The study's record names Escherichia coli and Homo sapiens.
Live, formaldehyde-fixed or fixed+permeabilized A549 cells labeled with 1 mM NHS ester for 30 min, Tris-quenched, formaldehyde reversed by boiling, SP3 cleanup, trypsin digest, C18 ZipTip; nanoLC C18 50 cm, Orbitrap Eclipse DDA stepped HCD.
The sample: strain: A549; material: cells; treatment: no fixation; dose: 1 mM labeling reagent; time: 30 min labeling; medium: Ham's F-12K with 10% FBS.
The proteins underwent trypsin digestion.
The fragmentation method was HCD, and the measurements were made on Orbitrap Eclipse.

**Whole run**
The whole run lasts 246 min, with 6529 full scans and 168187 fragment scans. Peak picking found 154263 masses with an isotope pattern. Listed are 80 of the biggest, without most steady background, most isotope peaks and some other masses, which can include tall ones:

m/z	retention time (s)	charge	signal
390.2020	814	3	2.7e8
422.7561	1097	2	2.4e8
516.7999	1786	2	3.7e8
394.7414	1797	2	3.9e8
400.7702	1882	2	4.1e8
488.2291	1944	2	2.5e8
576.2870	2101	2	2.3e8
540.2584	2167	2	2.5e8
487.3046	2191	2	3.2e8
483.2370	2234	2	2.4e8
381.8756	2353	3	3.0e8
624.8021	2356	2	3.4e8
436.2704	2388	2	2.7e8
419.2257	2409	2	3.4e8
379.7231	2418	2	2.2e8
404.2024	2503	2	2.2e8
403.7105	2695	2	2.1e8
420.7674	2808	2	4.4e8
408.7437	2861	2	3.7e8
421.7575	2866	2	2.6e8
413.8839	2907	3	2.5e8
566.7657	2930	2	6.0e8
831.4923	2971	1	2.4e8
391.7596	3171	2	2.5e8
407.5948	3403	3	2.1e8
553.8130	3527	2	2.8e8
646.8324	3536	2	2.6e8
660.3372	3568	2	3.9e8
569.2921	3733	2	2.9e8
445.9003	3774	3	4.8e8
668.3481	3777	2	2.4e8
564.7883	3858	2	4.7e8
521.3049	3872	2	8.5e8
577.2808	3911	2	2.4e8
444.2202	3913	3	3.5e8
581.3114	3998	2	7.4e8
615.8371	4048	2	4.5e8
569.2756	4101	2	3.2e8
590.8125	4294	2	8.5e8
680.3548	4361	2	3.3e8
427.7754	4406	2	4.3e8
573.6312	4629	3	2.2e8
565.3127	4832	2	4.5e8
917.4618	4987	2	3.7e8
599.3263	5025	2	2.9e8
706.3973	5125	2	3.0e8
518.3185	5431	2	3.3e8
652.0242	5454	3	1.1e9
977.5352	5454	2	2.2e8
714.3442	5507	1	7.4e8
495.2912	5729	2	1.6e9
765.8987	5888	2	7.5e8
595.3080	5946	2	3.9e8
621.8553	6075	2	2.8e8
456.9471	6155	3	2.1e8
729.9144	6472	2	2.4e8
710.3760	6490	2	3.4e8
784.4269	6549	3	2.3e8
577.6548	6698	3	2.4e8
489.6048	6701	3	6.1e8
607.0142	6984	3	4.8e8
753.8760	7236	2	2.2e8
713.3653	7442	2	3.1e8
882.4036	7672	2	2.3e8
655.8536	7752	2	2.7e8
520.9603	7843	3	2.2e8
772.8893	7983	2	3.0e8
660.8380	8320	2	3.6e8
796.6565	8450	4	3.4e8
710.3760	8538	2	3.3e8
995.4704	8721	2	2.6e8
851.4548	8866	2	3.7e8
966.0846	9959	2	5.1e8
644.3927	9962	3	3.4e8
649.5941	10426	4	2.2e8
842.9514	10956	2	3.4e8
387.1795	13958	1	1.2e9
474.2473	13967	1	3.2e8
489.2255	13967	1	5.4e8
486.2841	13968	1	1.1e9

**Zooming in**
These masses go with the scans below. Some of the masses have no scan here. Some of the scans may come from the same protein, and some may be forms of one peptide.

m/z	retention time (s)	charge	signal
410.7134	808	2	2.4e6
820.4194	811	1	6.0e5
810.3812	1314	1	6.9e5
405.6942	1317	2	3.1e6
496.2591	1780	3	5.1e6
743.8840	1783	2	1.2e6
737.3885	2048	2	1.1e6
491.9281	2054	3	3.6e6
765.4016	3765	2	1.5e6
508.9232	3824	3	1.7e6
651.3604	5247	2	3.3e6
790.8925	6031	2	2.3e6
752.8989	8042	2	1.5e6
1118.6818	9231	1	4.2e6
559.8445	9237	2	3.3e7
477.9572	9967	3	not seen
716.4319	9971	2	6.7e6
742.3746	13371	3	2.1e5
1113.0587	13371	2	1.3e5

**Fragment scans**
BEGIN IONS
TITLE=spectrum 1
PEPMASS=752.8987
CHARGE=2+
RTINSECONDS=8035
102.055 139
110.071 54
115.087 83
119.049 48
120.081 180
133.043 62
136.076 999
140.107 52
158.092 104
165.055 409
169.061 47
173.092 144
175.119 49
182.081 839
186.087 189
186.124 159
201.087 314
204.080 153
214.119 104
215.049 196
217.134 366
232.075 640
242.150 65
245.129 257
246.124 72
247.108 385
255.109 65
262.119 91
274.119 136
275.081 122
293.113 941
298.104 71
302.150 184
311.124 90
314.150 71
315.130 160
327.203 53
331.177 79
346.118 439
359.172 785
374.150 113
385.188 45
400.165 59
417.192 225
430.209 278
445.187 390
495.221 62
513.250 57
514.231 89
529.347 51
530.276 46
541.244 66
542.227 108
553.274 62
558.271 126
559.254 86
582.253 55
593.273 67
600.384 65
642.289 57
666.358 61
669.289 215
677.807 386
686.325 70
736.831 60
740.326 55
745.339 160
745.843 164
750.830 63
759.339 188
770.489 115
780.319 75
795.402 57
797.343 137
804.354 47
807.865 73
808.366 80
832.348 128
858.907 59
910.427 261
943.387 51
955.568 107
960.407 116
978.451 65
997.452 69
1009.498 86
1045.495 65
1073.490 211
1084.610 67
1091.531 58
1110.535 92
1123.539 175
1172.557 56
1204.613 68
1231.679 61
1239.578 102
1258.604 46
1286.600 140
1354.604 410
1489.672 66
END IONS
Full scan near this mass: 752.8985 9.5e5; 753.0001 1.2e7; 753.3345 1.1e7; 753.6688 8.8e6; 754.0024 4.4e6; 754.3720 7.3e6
Sequence: SWFEGQGLAGK(prop)LR (prob. 40%)
Peaks accounted for: 120.08: imm(F), 102.06: imm(E), 274.12: b2, 770.49: y7, 955.57: y9, 158.09: y1-NH3, 246.12: a2, 1084.61: y10, 600.38: y5, 1231.68: y11, 529.35: y4, 175.12: y1

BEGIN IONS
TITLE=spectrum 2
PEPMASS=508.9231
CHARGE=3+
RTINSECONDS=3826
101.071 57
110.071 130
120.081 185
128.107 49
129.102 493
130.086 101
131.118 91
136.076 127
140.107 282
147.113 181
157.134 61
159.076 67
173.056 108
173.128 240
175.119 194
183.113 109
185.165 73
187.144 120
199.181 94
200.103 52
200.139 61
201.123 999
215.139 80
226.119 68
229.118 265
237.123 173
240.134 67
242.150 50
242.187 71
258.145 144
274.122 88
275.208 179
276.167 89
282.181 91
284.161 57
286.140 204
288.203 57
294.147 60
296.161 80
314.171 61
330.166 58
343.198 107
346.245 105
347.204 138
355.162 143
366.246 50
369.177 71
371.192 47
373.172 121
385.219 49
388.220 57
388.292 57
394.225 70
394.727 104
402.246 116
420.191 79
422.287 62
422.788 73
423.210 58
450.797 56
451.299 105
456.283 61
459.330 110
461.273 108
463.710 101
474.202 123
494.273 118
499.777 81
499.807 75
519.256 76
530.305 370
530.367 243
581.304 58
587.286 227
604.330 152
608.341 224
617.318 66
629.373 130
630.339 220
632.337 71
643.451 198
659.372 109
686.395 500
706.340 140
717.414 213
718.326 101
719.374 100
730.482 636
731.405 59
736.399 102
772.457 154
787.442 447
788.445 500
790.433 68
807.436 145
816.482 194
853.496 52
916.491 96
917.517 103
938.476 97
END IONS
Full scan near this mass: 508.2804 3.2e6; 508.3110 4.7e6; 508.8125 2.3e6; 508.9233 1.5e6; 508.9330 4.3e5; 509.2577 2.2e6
Sequence: LC(cam)EK(prop)MAQFDAKK (prob. 85%)
Peaks accounted for: 129.10: y1-H2O, 587.29: b4, 608.34: y5, 120.08: imm(F), 147.11: y1, 275.21: y2, 807.44: y7, 706.34: y11^2, 461.27: y4, 346.25: y3, 736.40: y6, 718.33: b5, 130.09: y1-NH3, 719.37: y6-NH3, 938.48: y8, 274.12: b2, 296.16: y5-NH3^2, 617.32: y10-H2O^2, 294.15: b4^2, 101.07: imm(Q)

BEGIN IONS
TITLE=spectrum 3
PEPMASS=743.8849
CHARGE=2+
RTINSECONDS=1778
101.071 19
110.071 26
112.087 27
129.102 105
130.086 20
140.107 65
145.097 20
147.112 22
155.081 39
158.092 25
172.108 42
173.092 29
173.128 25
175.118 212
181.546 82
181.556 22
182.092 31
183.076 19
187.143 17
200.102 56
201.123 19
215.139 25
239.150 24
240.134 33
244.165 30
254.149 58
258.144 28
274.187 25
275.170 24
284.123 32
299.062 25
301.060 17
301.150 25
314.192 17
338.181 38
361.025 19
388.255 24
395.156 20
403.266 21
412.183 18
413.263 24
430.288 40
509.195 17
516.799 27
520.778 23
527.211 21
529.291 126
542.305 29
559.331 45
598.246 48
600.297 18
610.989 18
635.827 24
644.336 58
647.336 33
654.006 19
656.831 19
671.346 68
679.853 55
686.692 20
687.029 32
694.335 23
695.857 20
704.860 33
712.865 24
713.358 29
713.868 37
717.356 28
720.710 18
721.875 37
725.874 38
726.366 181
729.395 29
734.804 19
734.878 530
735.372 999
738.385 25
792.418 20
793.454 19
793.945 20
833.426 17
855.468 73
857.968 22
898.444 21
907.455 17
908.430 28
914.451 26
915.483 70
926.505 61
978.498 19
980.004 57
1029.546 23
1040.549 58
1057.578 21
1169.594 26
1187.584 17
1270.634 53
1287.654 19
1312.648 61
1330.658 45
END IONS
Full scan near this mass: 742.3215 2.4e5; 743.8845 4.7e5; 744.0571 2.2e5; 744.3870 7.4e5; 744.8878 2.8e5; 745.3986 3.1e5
Sequence: QATENAK(prop)EEVRR (prob. 90%)
Peaks accounted for: 735.37: prec-NH3^2, 734.88: prec-H2O^2, 175.12: y1, 529.29: y8^2, 855.47: y6-NH3, 671.35: y5-NH3, 926.51: y7-NH3, 1312.65: b11, 644.34: y10^2, 1040.55: y8-NH3, 200.10: b2, 679.85: y11^2, 1270.63: y10-NH3, 598.25: b6-NH3, 559.33: y4, 172.11: a2, 430.29: y3, 155.08: int. AT-H2O, 284.12: b3-NH3, 182.09: b2-H2O, 542.31: y4-NH3, 173.09: int. AT, 112.09: imm(R-NH3), 1169.59: y9-NH3, 158.09: y1-NH3, 301.15: b3, 413.26: y3-NH3, 635.83: y10-NH3^2, 520.78: y8-NH3^2, 527.21: b5-NH3, 1057.58: y8, 145.10: int. AT-CO, 183.08: b2-NH3, 656.83: b11^2, 1287.65: y10, 101.07: a1, 412.18: b4-H2O, 314.19: y2-NH3

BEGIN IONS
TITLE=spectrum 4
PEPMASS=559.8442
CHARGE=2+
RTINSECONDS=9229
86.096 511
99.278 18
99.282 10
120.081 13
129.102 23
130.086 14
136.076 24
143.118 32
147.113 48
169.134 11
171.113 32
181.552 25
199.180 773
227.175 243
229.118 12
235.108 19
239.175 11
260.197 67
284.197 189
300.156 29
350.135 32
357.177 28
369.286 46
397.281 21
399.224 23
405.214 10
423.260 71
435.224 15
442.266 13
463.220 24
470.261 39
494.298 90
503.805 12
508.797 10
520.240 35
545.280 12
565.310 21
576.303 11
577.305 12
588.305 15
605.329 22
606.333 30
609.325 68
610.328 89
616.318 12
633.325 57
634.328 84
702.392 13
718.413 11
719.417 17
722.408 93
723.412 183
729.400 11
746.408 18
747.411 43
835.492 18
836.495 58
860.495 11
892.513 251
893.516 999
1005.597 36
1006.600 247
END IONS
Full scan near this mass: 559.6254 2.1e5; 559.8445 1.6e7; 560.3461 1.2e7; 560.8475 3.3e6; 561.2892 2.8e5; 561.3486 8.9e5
Sequence: ILGLLDAYLK (prob. 99%)
Peaks accounted for: 199.18: a2, 86.10: imm(L/I), 892.51: y8, 227.18: b2, 284.20: b3, 722.41: y6, 494.30: y4, 423.26: y3, 609.33: y5, 260.20: y2, 147.11: y1, 369.29: a4, 1005.60: y9, 143.12: int. LG-CO, 171.11: int. LG, 350.14: int. DAY, 300.16: int. LDA, 136.08: imm(Y), 463.22: int. LDAY, 399.22: int. GLLD, 129.10: y1-H2O, 397.28: b4, 235.11: int. AY, 835.49: y7, 130.09: y1-NH3, 229.12: int. LD

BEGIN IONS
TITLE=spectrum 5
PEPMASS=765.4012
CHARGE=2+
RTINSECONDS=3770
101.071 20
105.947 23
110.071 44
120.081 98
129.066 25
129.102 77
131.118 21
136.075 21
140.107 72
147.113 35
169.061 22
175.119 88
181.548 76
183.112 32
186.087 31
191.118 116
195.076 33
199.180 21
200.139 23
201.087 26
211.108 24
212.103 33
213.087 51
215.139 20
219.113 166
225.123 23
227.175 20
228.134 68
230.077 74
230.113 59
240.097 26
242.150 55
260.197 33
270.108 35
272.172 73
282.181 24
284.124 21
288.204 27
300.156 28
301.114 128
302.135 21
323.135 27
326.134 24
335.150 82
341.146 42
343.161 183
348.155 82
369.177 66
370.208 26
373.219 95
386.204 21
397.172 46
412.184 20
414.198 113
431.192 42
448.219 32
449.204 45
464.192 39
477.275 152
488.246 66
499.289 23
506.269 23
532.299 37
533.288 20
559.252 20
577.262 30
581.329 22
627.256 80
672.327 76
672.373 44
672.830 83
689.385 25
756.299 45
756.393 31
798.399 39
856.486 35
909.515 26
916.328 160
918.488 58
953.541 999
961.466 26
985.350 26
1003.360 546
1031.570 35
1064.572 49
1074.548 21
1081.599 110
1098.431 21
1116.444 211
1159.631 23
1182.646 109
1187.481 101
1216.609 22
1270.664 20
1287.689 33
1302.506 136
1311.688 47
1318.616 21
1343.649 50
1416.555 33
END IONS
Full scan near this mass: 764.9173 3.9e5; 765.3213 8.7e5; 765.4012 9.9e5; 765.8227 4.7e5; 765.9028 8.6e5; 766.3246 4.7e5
Sequence: FAETQPK(prop)K(prop)DTPR (prob. 90%)
Peaks accounted for: 953.54: y7, 219.11: b2, 477.28: y7^2, 191.12: a2, 1081.60: y8, 1182.65: y9, 120.08: imm(F), 373.22: y3, 175.12: y1, 348.16: b3, 272.17: y2, 488.25: y4, 1064.57: y8-NH3, 1311.69: y10, 449.20: b4, 672.37: y5, 431.19: b4-H2O, 532.30: y8-H2O^2, 856.49: y6, 756.39: prec-H2O^2, 577.26: b5, 581.33: int. PK(prop)K(prop)D, 302.14: int. AET, 284.12: int. AET-H2O, 559.25: b5-H2O, 101.07: imm(Q)

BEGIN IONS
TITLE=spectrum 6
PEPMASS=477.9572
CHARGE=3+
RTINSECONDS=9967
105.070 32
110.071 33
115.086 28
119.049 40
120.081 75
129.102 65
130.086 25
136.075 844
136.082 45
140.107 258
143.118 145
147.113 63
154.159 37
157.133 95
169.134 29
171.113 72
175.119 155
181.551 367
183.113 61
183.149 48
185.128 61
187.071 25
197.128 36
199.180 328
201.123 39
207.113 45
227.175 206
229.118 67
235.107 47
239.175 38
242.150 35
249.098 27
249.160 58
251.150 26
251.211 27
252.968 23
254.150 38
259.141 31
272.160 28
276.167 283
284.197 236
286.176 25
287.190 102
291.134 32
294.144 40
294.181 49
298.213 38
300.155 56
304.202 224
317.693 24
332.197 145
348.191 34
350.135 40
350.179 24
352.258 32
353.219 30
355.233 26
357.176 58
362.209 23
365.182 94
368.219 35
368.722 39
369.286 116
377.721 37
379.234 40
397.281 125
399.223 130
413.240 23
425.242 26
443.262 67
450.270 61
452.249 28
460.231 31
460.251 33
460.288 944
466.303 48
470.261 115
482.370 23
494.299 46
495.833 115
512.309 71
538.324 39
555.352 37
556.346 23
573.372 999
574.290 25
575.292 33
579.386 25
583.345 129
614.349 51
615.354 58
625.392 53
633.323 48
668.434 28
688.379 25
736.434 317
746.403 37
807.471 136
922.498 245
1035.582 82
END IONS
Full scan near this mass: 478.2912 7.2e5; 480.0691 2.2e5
Compared with scan 4, this peptide measures about 313.18 Da heavier. Recurring here: scan 4's b2, b3 and b4. Shifted by that mass: scan 4's y1 to 460.29 (y3 here), y2 to 573.37 (y4 here), y3 to 736.43 (y5 here), y4 to 807.47 (y6 here), y5 to 922.50 (y7 here).
Sequence: ILGLLDAYLK(prop)TR (prob. 90%)
Peaks accounted for: 573.37: y4, 460.29: y3, 136.08: imm(Y), 199.18: a2, 736.43: y5, 276.17: y2, 922.50: y7, 284.20: b3, 227.18: b2, 175.12: y1, 143.12: int. LG-CO, 807.47: y6, 399.22: int. GLLD, 397.28: b4, 369.29: a4, 287.19: y4^2, 1035.58: y8, 171.11: int. LG, 229.12: int. LD, 443.26: y3-NH3, 300.16: int. LDA, 625.39: b6, 235.11: int. AY, 207.11: int. AY-CO, 350.14: int. DAY, 201.12: int. LD-CO, 368.72: y5^2, 298.21: int. LK(prop), 348.19: int. AYL, 259.14: y2-NH3, 286.18: int. K(prop)T, 187.07: int. DA, 556.35: y4-NH3, 413.24: int. LLDA

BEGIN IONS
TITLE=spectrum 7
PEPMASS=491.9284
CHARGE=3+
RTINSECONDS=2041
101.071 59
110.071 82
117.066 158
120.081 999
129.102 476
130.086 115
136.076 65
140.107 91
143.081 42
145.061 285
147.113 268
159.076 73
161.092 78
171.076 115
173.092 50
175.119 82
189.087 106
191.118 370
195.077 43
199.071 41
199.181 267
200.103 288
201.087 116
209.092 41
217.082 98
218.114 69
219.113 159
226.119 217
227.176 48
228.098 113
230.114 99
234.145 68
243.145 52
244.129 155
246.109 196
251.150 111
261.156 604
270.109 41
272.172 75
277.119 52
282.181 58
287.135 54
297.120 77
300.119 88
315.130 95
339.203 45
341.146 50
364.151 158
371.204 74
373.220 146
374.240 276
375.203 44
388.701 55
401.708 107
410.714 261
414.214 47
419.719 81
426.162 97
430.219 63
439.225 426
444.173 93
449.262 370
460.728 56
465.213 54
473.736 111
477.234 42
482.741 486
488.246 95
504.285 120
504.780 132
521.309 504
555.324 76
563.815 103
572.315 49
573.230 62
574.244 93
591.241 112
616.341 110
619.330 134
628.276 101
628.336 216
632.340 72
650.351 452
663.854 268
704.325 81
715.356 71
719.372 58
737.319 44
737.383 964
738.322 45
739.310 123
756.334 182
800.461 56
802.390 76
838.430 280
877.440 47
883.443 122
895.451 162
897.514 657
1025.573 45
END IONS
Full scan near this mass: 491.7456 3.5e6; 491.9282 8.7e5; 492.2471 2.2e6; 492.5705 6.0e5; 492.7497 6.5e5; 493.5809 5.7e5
Against scan 5, this peptide measures about 56.02 Da lighter. Recurring here: that scan's b2, y1, y2, y3 and y4. Moved by the same mass, divided by the ion's charge: that scan's y5 to 616.34, y6 to 800.46, y7 to 897.51, y7^2 to 449.26, y8 to 1025.57.
Sequence: FAETQPK(prop)KDTPR (prob. 85%)
Peaks accounted for: 120.08: imm(F), 897.51: y7, 449.26: y7^2, 191.12: a2, 663.85: y11^2, 628.34: y10^2, 219.11: b2, 373.22: y3, 619.33: y10-H2O^2, 504.78: y8-NH3^2, 504.29: y8-H2O^2, 616.34: y5, 563.82: y9^2, 488.25: y4, 175.12: y1, 272.17: y2, 101.07: imm(Q), 800.46: y6, 1025.57: y8

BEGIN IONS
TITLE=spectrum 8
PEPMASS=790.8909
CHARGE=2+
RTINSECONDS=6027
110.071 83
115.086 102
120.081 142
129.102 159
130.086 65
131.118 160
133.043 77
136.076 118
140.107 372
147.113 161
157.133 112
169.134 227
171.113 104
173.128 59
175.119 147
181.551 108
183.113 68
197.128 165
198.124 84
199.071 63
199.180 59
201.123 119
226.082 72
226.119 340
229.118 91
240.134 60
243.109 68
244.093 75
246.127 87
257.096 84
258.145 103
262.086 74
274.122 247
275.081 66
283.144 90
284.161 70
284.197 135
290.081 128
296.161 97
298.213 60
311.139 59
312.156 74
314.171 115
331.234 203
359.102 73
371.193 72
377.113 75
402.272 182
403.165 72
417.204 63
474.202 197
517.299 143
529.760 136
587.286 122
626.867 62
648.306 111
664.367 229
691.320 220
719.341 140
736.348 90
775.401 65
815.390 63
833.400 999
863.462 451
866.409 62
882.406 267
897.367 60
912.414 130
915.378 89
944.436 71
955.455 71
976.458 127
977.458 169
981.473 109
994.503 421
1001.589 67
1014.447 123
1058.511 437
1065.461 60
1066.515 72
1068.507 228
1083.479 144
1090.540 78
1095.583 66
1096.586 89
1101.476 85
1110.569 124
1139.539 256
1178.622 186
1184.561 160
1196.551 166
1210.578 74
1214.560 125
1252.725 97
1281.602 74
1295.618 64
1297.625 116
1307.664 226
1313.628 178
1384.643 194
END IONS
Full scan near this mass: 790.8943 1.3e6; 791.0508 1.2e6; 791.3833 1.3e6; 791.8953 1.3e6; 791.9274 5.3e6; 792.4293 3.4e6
Compared with scan 2, the neutral mass is about 56.02 Da heavier. Shared peaks include scan 2's b2, b4 and y1. Moved by the same mass: scan 2's y2 to 331.23, y3 to 402.27, y4 to 517.30, y5 to 664.37, y7 to 863.46.
Sequence: LC(cam)EK(prop)MAQFDAK(prop)K (prob. 90%)
Peaks accounted for: 863.46: y7, 994.50: y8, 274.12: b2, 664.37: y5, 1307.66: y10, 331.23: y2, 474.20: int. C(cam)EK(prop), 1178.62: y9, 402.27: y3, 147.11: y1, 129.10: y1-H2O, 517.30: y4, 120.08: imm(F), 587.29: b4, 246.13: a2, 133.04: imm(C(cam)), 371.19: int. DAK(prop), 403.17: b3, 775.40: y6-NH3, 130.09: y1-NH3

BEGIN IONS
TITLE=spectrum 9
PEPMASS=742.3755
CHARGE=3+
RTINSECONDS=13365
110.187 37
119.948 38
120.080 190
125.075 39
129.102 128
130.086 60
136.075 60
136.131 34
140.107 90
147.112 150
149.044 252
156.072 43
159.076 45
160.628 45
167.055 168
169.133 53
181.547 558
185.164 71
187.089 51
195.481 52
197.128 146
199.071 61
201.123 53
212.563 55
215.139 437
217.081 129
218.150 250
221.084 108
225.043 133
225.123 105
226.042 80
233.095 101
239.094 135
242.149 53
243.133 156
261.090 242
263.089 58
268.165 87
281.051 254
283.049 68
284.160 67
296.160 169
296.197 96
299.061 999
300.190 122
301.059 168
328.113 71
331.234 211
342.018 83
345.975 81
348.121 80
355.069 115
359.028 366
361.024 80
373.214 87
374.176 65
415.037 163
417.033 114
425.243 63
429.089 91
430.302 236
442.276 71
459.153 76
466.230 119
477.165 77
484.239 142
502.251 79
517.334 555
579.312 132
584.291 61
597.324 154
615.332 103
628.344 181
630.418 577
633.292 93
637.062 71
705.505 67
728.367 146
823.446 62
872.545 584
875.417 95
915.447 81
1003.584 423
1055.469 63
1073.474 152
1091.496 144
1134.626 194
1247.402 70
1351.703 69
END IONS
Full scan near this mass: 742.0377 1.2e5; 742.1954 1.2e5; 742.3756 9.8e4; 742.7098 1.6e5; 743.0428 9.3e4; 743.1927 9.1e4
Sequence: EIASTLMESEMMEILSVLAK (prob. 99%)
Peaks accounted for: 872.55: y8, 630.42: y6, 517.33: y5, 215.14: a2, 1003.58: y9, 218.15: y2, 430.30: y4, 331.23: y3, 1134.63: y10, 296.16: b3-H2O, 243.13: b2, 597.32: b6-H2O, 1073.47: b10-H2O, 147.11: y1, 728.37: b7-H2O, 1091.50: b10, 484.24: b5-H2O, 129.10: y1-H2O, 300.19: int. LSV, 225.12: b2-H2O, 615.33: b6, 875.42: b8, 348.12: int. MES, 502.25: b5, 477.17: int. MESE, 374.18: int. LME, 130.09: y1-NH3, 201.12: y2-NH3

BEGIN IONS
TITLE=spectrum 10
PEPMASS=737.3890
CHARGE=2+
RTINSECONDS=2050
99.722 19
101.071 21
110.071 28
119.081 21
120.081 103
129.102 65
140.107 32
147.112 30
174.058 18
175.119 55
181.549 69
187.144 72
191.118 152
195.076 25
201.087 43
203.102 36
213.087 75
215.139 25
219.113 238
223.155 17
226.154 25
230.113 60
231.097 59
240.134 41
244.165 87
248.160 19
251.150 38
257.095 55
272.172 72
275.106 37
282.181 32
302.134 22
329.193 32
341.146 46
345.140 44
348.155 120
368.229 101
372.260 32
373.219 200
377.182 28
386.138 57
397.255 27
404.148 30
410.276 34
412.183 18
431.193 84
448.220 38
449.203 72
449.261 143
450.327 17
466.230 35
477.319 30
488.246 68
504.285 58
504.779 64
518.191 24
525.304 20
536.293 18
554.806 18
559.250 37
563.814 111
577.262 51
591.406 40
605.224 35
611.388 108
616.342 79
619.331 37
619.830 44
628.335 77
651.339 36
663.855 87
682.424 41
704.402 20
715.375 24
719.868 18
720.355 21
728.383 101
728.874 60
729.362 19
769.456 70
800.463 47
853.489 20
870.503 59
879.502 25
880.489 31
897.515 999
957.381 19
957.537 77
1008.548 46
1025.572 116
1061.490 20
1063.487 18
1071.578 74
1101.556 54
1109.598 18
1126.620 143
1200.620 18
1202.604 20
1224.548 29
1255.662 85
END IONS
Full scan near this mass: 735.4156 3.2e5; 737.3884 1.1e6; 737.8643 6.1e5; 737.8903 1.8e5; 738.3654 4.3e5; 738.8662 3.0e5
Same neutral mass as scan 7, in a different charge state and at about the same time. Shared peaks include that scan's y5, y6, y7, y7^2, y8, y9^2, y10^2 and y11^2.
Sequence: FAETQPK(prop)KDTPR (prob. 85%)
Peaks accounted for: 897.52: y7, 219.11: b2, 373.22: y3, 191.12: a2, 1126.62: y9, 449.26: y7^2, 348.16: b3, 1025.57: y8, 563.81: y9^2, 120.08: imm(F), 728.38: prec-H2O^2, 663.86: y11^2, 1255.66: y10, 431.19: b4-H2O, 616.34: y5, 628.34: y10^2, 213.09: int. ET-H2O, 272.17: y2, 449.20: b4, 488.25: y4, 504.78: y8-NH3^2, 230.11: int. TQ, 728.87: prec-NH3^2, 231.10: int. ET, 504.29: y8-H2O^2, 175.12: y1, 1101.56: b9, 577.26: b5, 800.46: y6, 1008.55: y8-NH3, 619.83: y10-H2O^2 M+1, 201.09: int. AE, 559.25: b5-H2O, 619.33: y10-H2O^2, 203.10: int. ET-CO, 410.28: int. PK(prop)K, 282.18: int. PK(prop), 880.49: y7-NH3, 879.50: y7-H2O, 302.13: int. AET, 101.07: imm(Q), 1202.60: b10, 525.30: int. PK(prop)KD, 1109.60: y9-NH3, 554.81: y9-H2O^2

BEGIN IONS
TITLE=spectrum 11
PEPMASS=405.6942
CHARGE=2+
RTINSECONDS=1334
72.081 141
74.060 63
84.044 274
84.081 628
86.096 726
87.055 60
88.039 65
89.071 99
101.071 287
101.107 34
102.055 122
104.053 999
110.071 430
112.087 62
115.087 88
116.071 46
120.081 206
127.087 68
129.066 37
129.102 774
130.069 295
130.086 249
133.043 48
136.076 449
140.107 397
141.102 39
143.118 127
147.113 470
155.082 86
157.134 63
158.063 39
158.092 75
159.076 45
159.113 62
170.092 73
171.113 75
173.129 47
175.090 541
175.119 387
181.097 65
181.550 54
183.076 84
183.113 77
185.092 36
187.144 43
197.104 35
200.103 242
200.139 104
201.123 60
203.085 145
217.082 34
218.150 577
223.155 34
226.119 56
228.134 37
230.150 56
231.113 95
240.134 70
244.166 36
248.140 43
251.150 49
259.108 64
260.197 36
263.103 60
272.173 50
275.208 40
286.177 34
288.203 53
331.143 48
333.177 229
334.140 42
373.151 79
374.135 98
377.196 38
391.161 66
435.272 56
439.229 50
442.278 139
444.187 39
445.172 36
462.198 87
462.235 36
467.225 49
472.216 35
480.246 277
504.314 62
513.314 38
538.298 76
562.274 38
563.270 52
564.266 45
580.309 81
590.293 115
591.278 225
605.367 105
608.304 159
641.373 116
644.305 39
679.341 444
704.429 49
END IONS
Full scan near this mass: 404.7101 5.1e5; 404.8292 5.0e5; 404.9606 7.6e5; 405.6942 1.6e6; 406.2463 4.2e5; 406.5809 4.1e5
Sequence: MAQFDAK (prob. 99%)
Peaks accounted for: 104.05: imm(M), 129.10: y1-H2O, 84.08: imm(K-NH3), 218.15: y2, 175.09: a2, 147.11: y1, 679.34: y6, 101.07: imm(Q), 480.25: y4, 84.04: imm(Q-NH3), 130.09: y1-NH3, 333.18: y3, 591.28: y5-NH3, 120.08: imm(F), 608.30: y5, 203.09: b2, 590.29: y5-H2O, 200.14: y2-H2O, 462.20: int. AQFD, 391.16: int. QFD, 88.04: imm(D), 201.12: y2-NH3, 331.14: b3, 334.14: int. FDA, 462.24: y4-H2O, 101.11: imm(K)

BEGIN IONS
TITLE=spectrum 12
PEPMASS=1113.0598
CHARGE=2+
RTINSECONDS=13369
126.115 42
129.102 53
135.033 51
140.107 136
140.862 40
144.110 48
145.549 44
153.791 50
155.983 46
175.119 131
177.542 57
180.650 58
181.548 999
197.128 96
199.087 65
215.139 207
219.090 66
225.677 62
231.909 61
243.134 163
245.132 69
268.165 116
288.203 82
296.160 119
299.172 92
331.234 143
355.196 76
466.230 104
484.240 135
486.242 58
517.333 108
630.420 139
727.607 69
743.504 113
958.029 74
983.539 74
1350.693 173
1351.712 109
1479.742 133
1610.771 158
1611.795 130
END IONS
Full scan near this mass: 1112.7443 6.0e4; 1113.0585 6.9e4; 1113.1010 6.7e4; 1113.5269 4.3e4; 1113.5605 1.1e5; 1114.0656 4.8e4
Same neutral mass as scan 9, at another charge and at about the same time. Recurring here: that scan's b2, y3, y5 and y6.
Sequence: EIASTLMESEMMEILSVLAK (prob. 90%)
Peaks accounted for: 215.14: a2, 1350.69: y12, 243.13: b2, 1610.77: y14, 331.23: y3, 630.42: y6, 484.24: b5-H2O, 1479.74: y13, 296.16: b3-H2O, 743.50: y7, 517.33: y5, 129.10: y1-H2O

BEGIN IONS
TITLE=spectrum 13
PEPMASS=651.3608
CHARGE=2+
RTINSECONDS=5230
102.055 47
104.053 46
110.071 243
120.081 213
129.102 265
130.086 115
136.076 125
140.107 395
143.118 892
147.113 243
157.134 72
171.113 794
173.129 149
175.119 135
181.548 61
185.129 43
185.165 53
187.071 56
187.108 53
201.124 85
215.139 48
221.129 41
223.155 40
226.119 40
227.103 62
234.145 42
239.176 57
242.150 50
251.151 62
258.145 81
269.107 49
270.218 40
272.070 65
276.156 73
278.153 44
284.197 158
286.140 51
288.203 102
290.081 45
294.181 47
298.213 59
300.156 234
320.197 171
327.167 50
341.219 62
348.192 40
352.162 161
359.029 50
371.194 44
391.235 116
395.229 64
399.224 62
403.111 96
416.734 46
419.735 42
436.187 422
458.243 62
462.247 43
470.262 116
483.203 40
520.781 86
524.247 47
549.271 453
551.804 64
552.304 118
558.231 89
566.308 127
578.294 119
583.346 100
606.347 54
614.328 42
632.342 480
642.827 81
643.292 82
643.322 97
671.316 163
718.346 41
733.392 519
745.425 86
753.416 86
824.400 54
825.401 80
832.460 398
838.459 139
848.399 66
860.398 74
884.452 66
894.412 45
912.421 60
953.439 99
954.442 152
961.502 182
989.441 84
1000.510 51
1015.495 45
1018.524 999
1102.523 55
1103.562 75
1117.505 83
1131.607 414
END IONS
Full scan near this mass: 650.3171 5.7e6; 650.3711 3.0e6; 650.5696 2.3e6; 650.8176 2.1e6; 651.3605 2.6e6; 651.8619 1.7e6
Sequence: AVLGEVK(prop)LC(cam)EK (prob. 90%)
Peaks accounted for: 1018.52: y8, 143.12: a2, 171.11: b2, 733.39: y5, 549.27: y4, 436.19: y3, 1131.61: y9, 832.46: y6, 129.10: y1-H2O, 147.11: y1, 300.16: int. LGE, 961.50: y7, 284.20: b3, 566.31: y9^2, 470.26: b5, 130.09: y1-NH3, 258.15: y2-H2O, 276.16: y2, 272.07: int. C(cam)E-H2O, 458.24: int. K(prop)LC(cam), 341.22: b4, 399.22: int. VLGE, 298.21: int. K(prop)L, 187.07: int. GE, 286.14: int. GEV, 1000.51: y8-H2O, 102.06: imm(E), 416.73: y6^2, 290.08: int. C(cam)E, 270.22: int. K(prop)L-CO

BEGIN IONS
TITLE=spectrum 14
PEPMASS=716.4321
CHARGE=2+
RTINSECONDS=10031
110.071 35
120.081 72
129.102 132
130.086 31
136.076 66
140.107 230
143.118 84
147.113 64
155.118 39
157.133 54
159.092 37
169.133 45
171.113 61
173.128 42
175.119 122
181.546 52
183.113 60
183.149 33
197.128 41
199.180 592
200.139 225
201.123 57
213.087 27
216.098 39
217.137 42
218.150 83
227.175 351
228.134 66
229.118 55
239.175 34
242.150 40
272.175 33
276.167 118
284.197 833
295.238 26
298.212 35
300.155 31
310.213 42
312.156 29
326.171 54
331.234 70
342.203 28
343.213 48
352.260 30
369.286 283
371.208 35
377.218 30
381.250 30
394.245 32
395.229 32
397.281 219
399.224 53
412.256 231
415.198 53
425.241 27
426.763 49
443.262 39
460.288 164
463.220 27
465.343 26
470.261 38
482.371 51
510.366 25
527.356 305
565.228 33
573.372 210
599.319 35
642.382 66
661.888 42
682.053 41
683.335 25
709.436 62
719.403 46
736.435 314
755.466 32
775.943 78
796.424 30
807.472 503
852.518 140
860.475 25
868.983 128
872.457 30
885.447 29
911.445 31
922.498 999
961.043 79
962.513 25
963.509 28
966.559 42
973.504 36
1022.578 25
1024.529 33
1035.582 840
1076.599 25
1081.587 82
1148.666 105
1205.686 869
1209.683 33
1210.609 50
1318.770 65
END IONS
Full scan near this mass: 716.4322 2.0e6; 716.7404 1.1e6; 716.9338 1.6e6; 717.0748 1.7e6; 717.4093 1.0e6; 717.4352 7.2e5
Same neutral mass as scan 6, at another charge. Recurring here: that scan's y1, y2, y3, y4, y5, y6, y7 and y8.
Sequence: ILGLLDAYLK(prop)TR (prob. 90%)
Peaks accounted for: 922.50: y7, 1205.69: y10, 1035.58: y8, 284.20: b3, 199.18: a2, 807.47: y6, 227.18: b2, 736.44: y5, 369.29: a4, 397.28: b4, 573.37: y4, 460.29: y3, 175.12: y1, 276.17: y2, 1148.67: y9, 143.12: int. LG-CO, 136.08: imm(Y), 1318.77: y11, 171.11: int. LG, 201.12: int. LD-CO, 229.12: int. LD, 399.22: int. GLLD, 482.37: a5, 719.40: y5-NH3, 443.26: y3-NH3, 298.21: int. LK(prop), 300.16: int. LDA, 342.20: int. LLD, 463.22: int. LDAY, 510.37: b5

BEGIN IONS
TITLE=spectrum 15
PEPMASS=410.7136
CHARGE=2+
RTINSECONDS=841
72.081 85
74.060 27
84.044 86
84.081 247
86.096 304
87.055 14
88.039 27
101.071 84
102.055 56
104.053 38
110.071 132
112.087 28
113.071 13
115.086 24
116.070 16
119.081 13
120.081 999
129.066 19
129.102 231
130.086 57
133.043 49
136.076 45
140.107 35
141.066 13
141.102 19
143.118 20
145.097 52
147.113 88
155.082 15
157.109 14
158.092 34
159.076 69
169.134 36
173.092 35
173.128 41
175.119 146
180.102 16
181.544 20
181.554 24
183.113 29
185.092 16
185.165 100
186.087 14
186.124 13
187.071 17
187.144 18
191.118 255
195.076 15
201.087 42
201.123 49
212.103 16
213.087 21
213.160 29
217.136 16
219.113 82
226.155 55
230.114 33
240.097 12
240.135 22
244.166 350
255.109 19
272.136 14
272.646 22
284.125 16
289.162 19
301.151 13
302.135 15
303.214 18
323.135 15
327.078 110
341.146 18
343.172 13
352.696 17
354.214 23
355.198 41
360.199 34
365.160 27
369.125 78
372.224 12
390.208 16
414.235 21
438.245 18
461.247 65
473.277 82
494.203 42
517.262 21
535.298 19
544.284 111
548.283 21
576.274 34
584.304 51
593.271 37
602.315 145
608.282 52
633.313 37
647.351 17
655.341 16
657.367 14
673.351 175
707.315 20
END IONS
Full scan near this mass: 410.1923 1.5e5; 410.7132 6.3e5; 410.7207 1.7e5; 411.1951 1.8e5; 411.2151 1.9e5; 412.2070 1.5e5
Compared with scan 7, this peptide measures about 653.35 Da lighter. Recurring here: that scan's b2. Moved by the same mass: scan 7's y6 to 147.11 (y1 here), y7 to 244.17 (y2 here), y8 to 372.22 (y3 here).
Sequence: FAETQPK (prob. 99%)
Peaks accounted for: 120.08: imm(F), 244.17: y2, 191.12: a2, 84.08: imm(K-NH3), 129.10: y1-H2O, 673.35: y6, 602.32: y5, 147.11: y1, 84.04: imm(E-H2O), 101.07: imm(Q), 473.28: y4, 219.11: b2, 130.09: y1-NH3, 102.06: imm(E), 226.16: y2-H2O, 584.30: y5-H2O, 355.20: y3-NH3, 74.06: imm(T), 354.21: y3-H2O, 284.13: int. AET-H2O, 655.34: y6-H2O, 302.14: int. AET, 372.22: y3

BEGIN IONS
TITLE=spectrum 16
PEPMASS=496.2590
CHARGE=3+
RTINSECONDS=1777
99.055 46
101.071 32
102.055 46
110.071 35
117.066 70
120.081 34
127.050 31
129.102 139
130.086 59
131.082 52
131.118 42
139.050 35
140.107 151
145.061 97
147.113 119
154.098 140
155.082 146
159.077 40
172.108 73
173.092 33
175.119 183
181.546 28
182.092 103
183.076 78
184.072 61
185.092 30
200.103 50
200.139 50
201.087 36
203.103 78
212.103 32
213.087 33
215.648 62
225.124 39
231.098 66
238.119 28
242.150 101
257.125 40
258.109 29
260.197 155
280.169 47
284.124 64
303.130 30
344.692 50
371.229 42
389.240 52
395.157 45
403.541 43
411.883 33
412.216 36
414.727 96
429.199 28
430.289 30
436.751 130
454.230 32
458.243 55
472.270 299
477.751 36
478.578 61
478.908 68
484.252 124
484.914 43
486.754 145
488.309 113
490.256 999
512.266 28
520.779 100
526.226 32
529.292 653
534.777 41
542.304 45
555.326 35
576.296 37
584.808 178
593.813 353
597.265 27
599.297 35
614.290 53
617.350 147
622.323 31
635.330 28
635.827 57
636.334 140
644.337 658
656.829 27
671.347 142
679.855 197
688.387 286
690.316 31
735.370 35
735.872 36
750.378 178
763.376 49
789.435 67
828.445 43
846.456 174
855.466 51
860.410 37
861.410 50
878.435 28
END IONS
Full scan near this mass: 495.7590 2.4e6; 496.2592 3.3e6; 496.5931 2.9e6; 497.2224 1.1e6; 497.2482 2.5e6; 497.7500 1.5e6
Same neutral mass as scan 3, at another charge and at about the same time. The peaks in common include scan 3's b2, b11^2, y1, y3, y8^2, y10^2 and y11^2.
Sequence: QATENAK(prop)EEVRR (prob. 90%)
Peaks accounted for: 490.26: prec-H2O^3, 644.34: y10^2, 529.29: y8^2, 593.81: y9^2, 472.27: y7^2, 679.86: y11^2, 175.12: y1, 584.81: y9-H2O^2, 155.08: int. AT-H2O, 671.35: y5-NH3, 436.75: y6^2, 182.09: b2-H2O, 520.78: y8-NH3^2, 183.08: b2-NH3, 203.10: int. TE-CO, 172.11: a2, 231.10: int. TE, 284.12: b3-NH3, 215.65: y3^2, 635.83: y10-NH3^2, 855.47: y6-NH3, 200.10: b2, 344.69: y5^2, 280.17: y4^2, 102.06: imm(E), 542.30: y4-NH3, 173.09: int. AT, 213.09: int. TE-H2O, 526.23: b5-H2O, 101.07: a1, 430.29: y3, 635.33: y10-H2O^2, 656.83: b11^2, 597.27: b6-H2O

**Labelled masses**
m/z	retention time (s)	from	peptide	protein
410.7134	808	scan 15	FAETQPK	EEF1G
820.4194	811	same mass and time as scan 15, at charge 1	FAETQPK	EEF1G
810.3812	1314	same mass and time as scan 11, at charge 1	MAQFDAK	EEF1G
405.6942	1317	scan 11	MAQFDAK	EEF1G
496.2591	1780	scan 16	QATENAK(prop)EEVRR	EEF1G
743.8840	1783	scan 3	QATENAK(prop)EEVRR	EEF1G
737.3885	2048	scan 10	FAETQPK(prop)KDTPR	EEF1G
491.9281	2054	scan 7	FAETQPK(prop)KDTPR	EEF1G
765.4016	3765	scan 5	FAETQPK(prop)K(prop)DTPR	EEF1G
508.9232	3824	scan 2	LC(cam)EK(prop)MAQFDAKK	EEF1G
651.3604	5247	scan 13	AVLGEVK(prop)LC(cam)EK	EEF1G
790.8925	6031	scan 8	LC(cam)EK(prop)MAQFDAK(prop)K	EEF1G
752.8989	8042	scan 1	SWFEGQGLAGK(prop)LR (only a guess)	UNC45A, if the peptide is right
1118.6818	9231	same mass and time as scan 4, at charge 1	ILGLLDAYLK	EEF1G
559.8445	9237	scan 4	ILGLLDAYLK	EEF1G
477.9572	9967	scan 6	ILGLLDAYLK(prop)TR	EEF1G
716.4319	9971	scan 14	ILGLLDAYLK(prop)TR	EEF1G
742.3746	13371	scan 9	EIASTLMESEMMEILSVLAK	UNC45A
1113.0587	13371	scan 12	EIASTLMESEMMEILSVLAK	UNC45A

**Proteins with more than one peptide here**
- Scans 2, 3, 4, 5, 6, 7, 8, 10, 11, 13, 14, 15 and 16: 8 peptides of Elongation factor 1-gamma (EEF1G, P26641). These scans cover residues 126-149 and 202-232 of its 437 residues.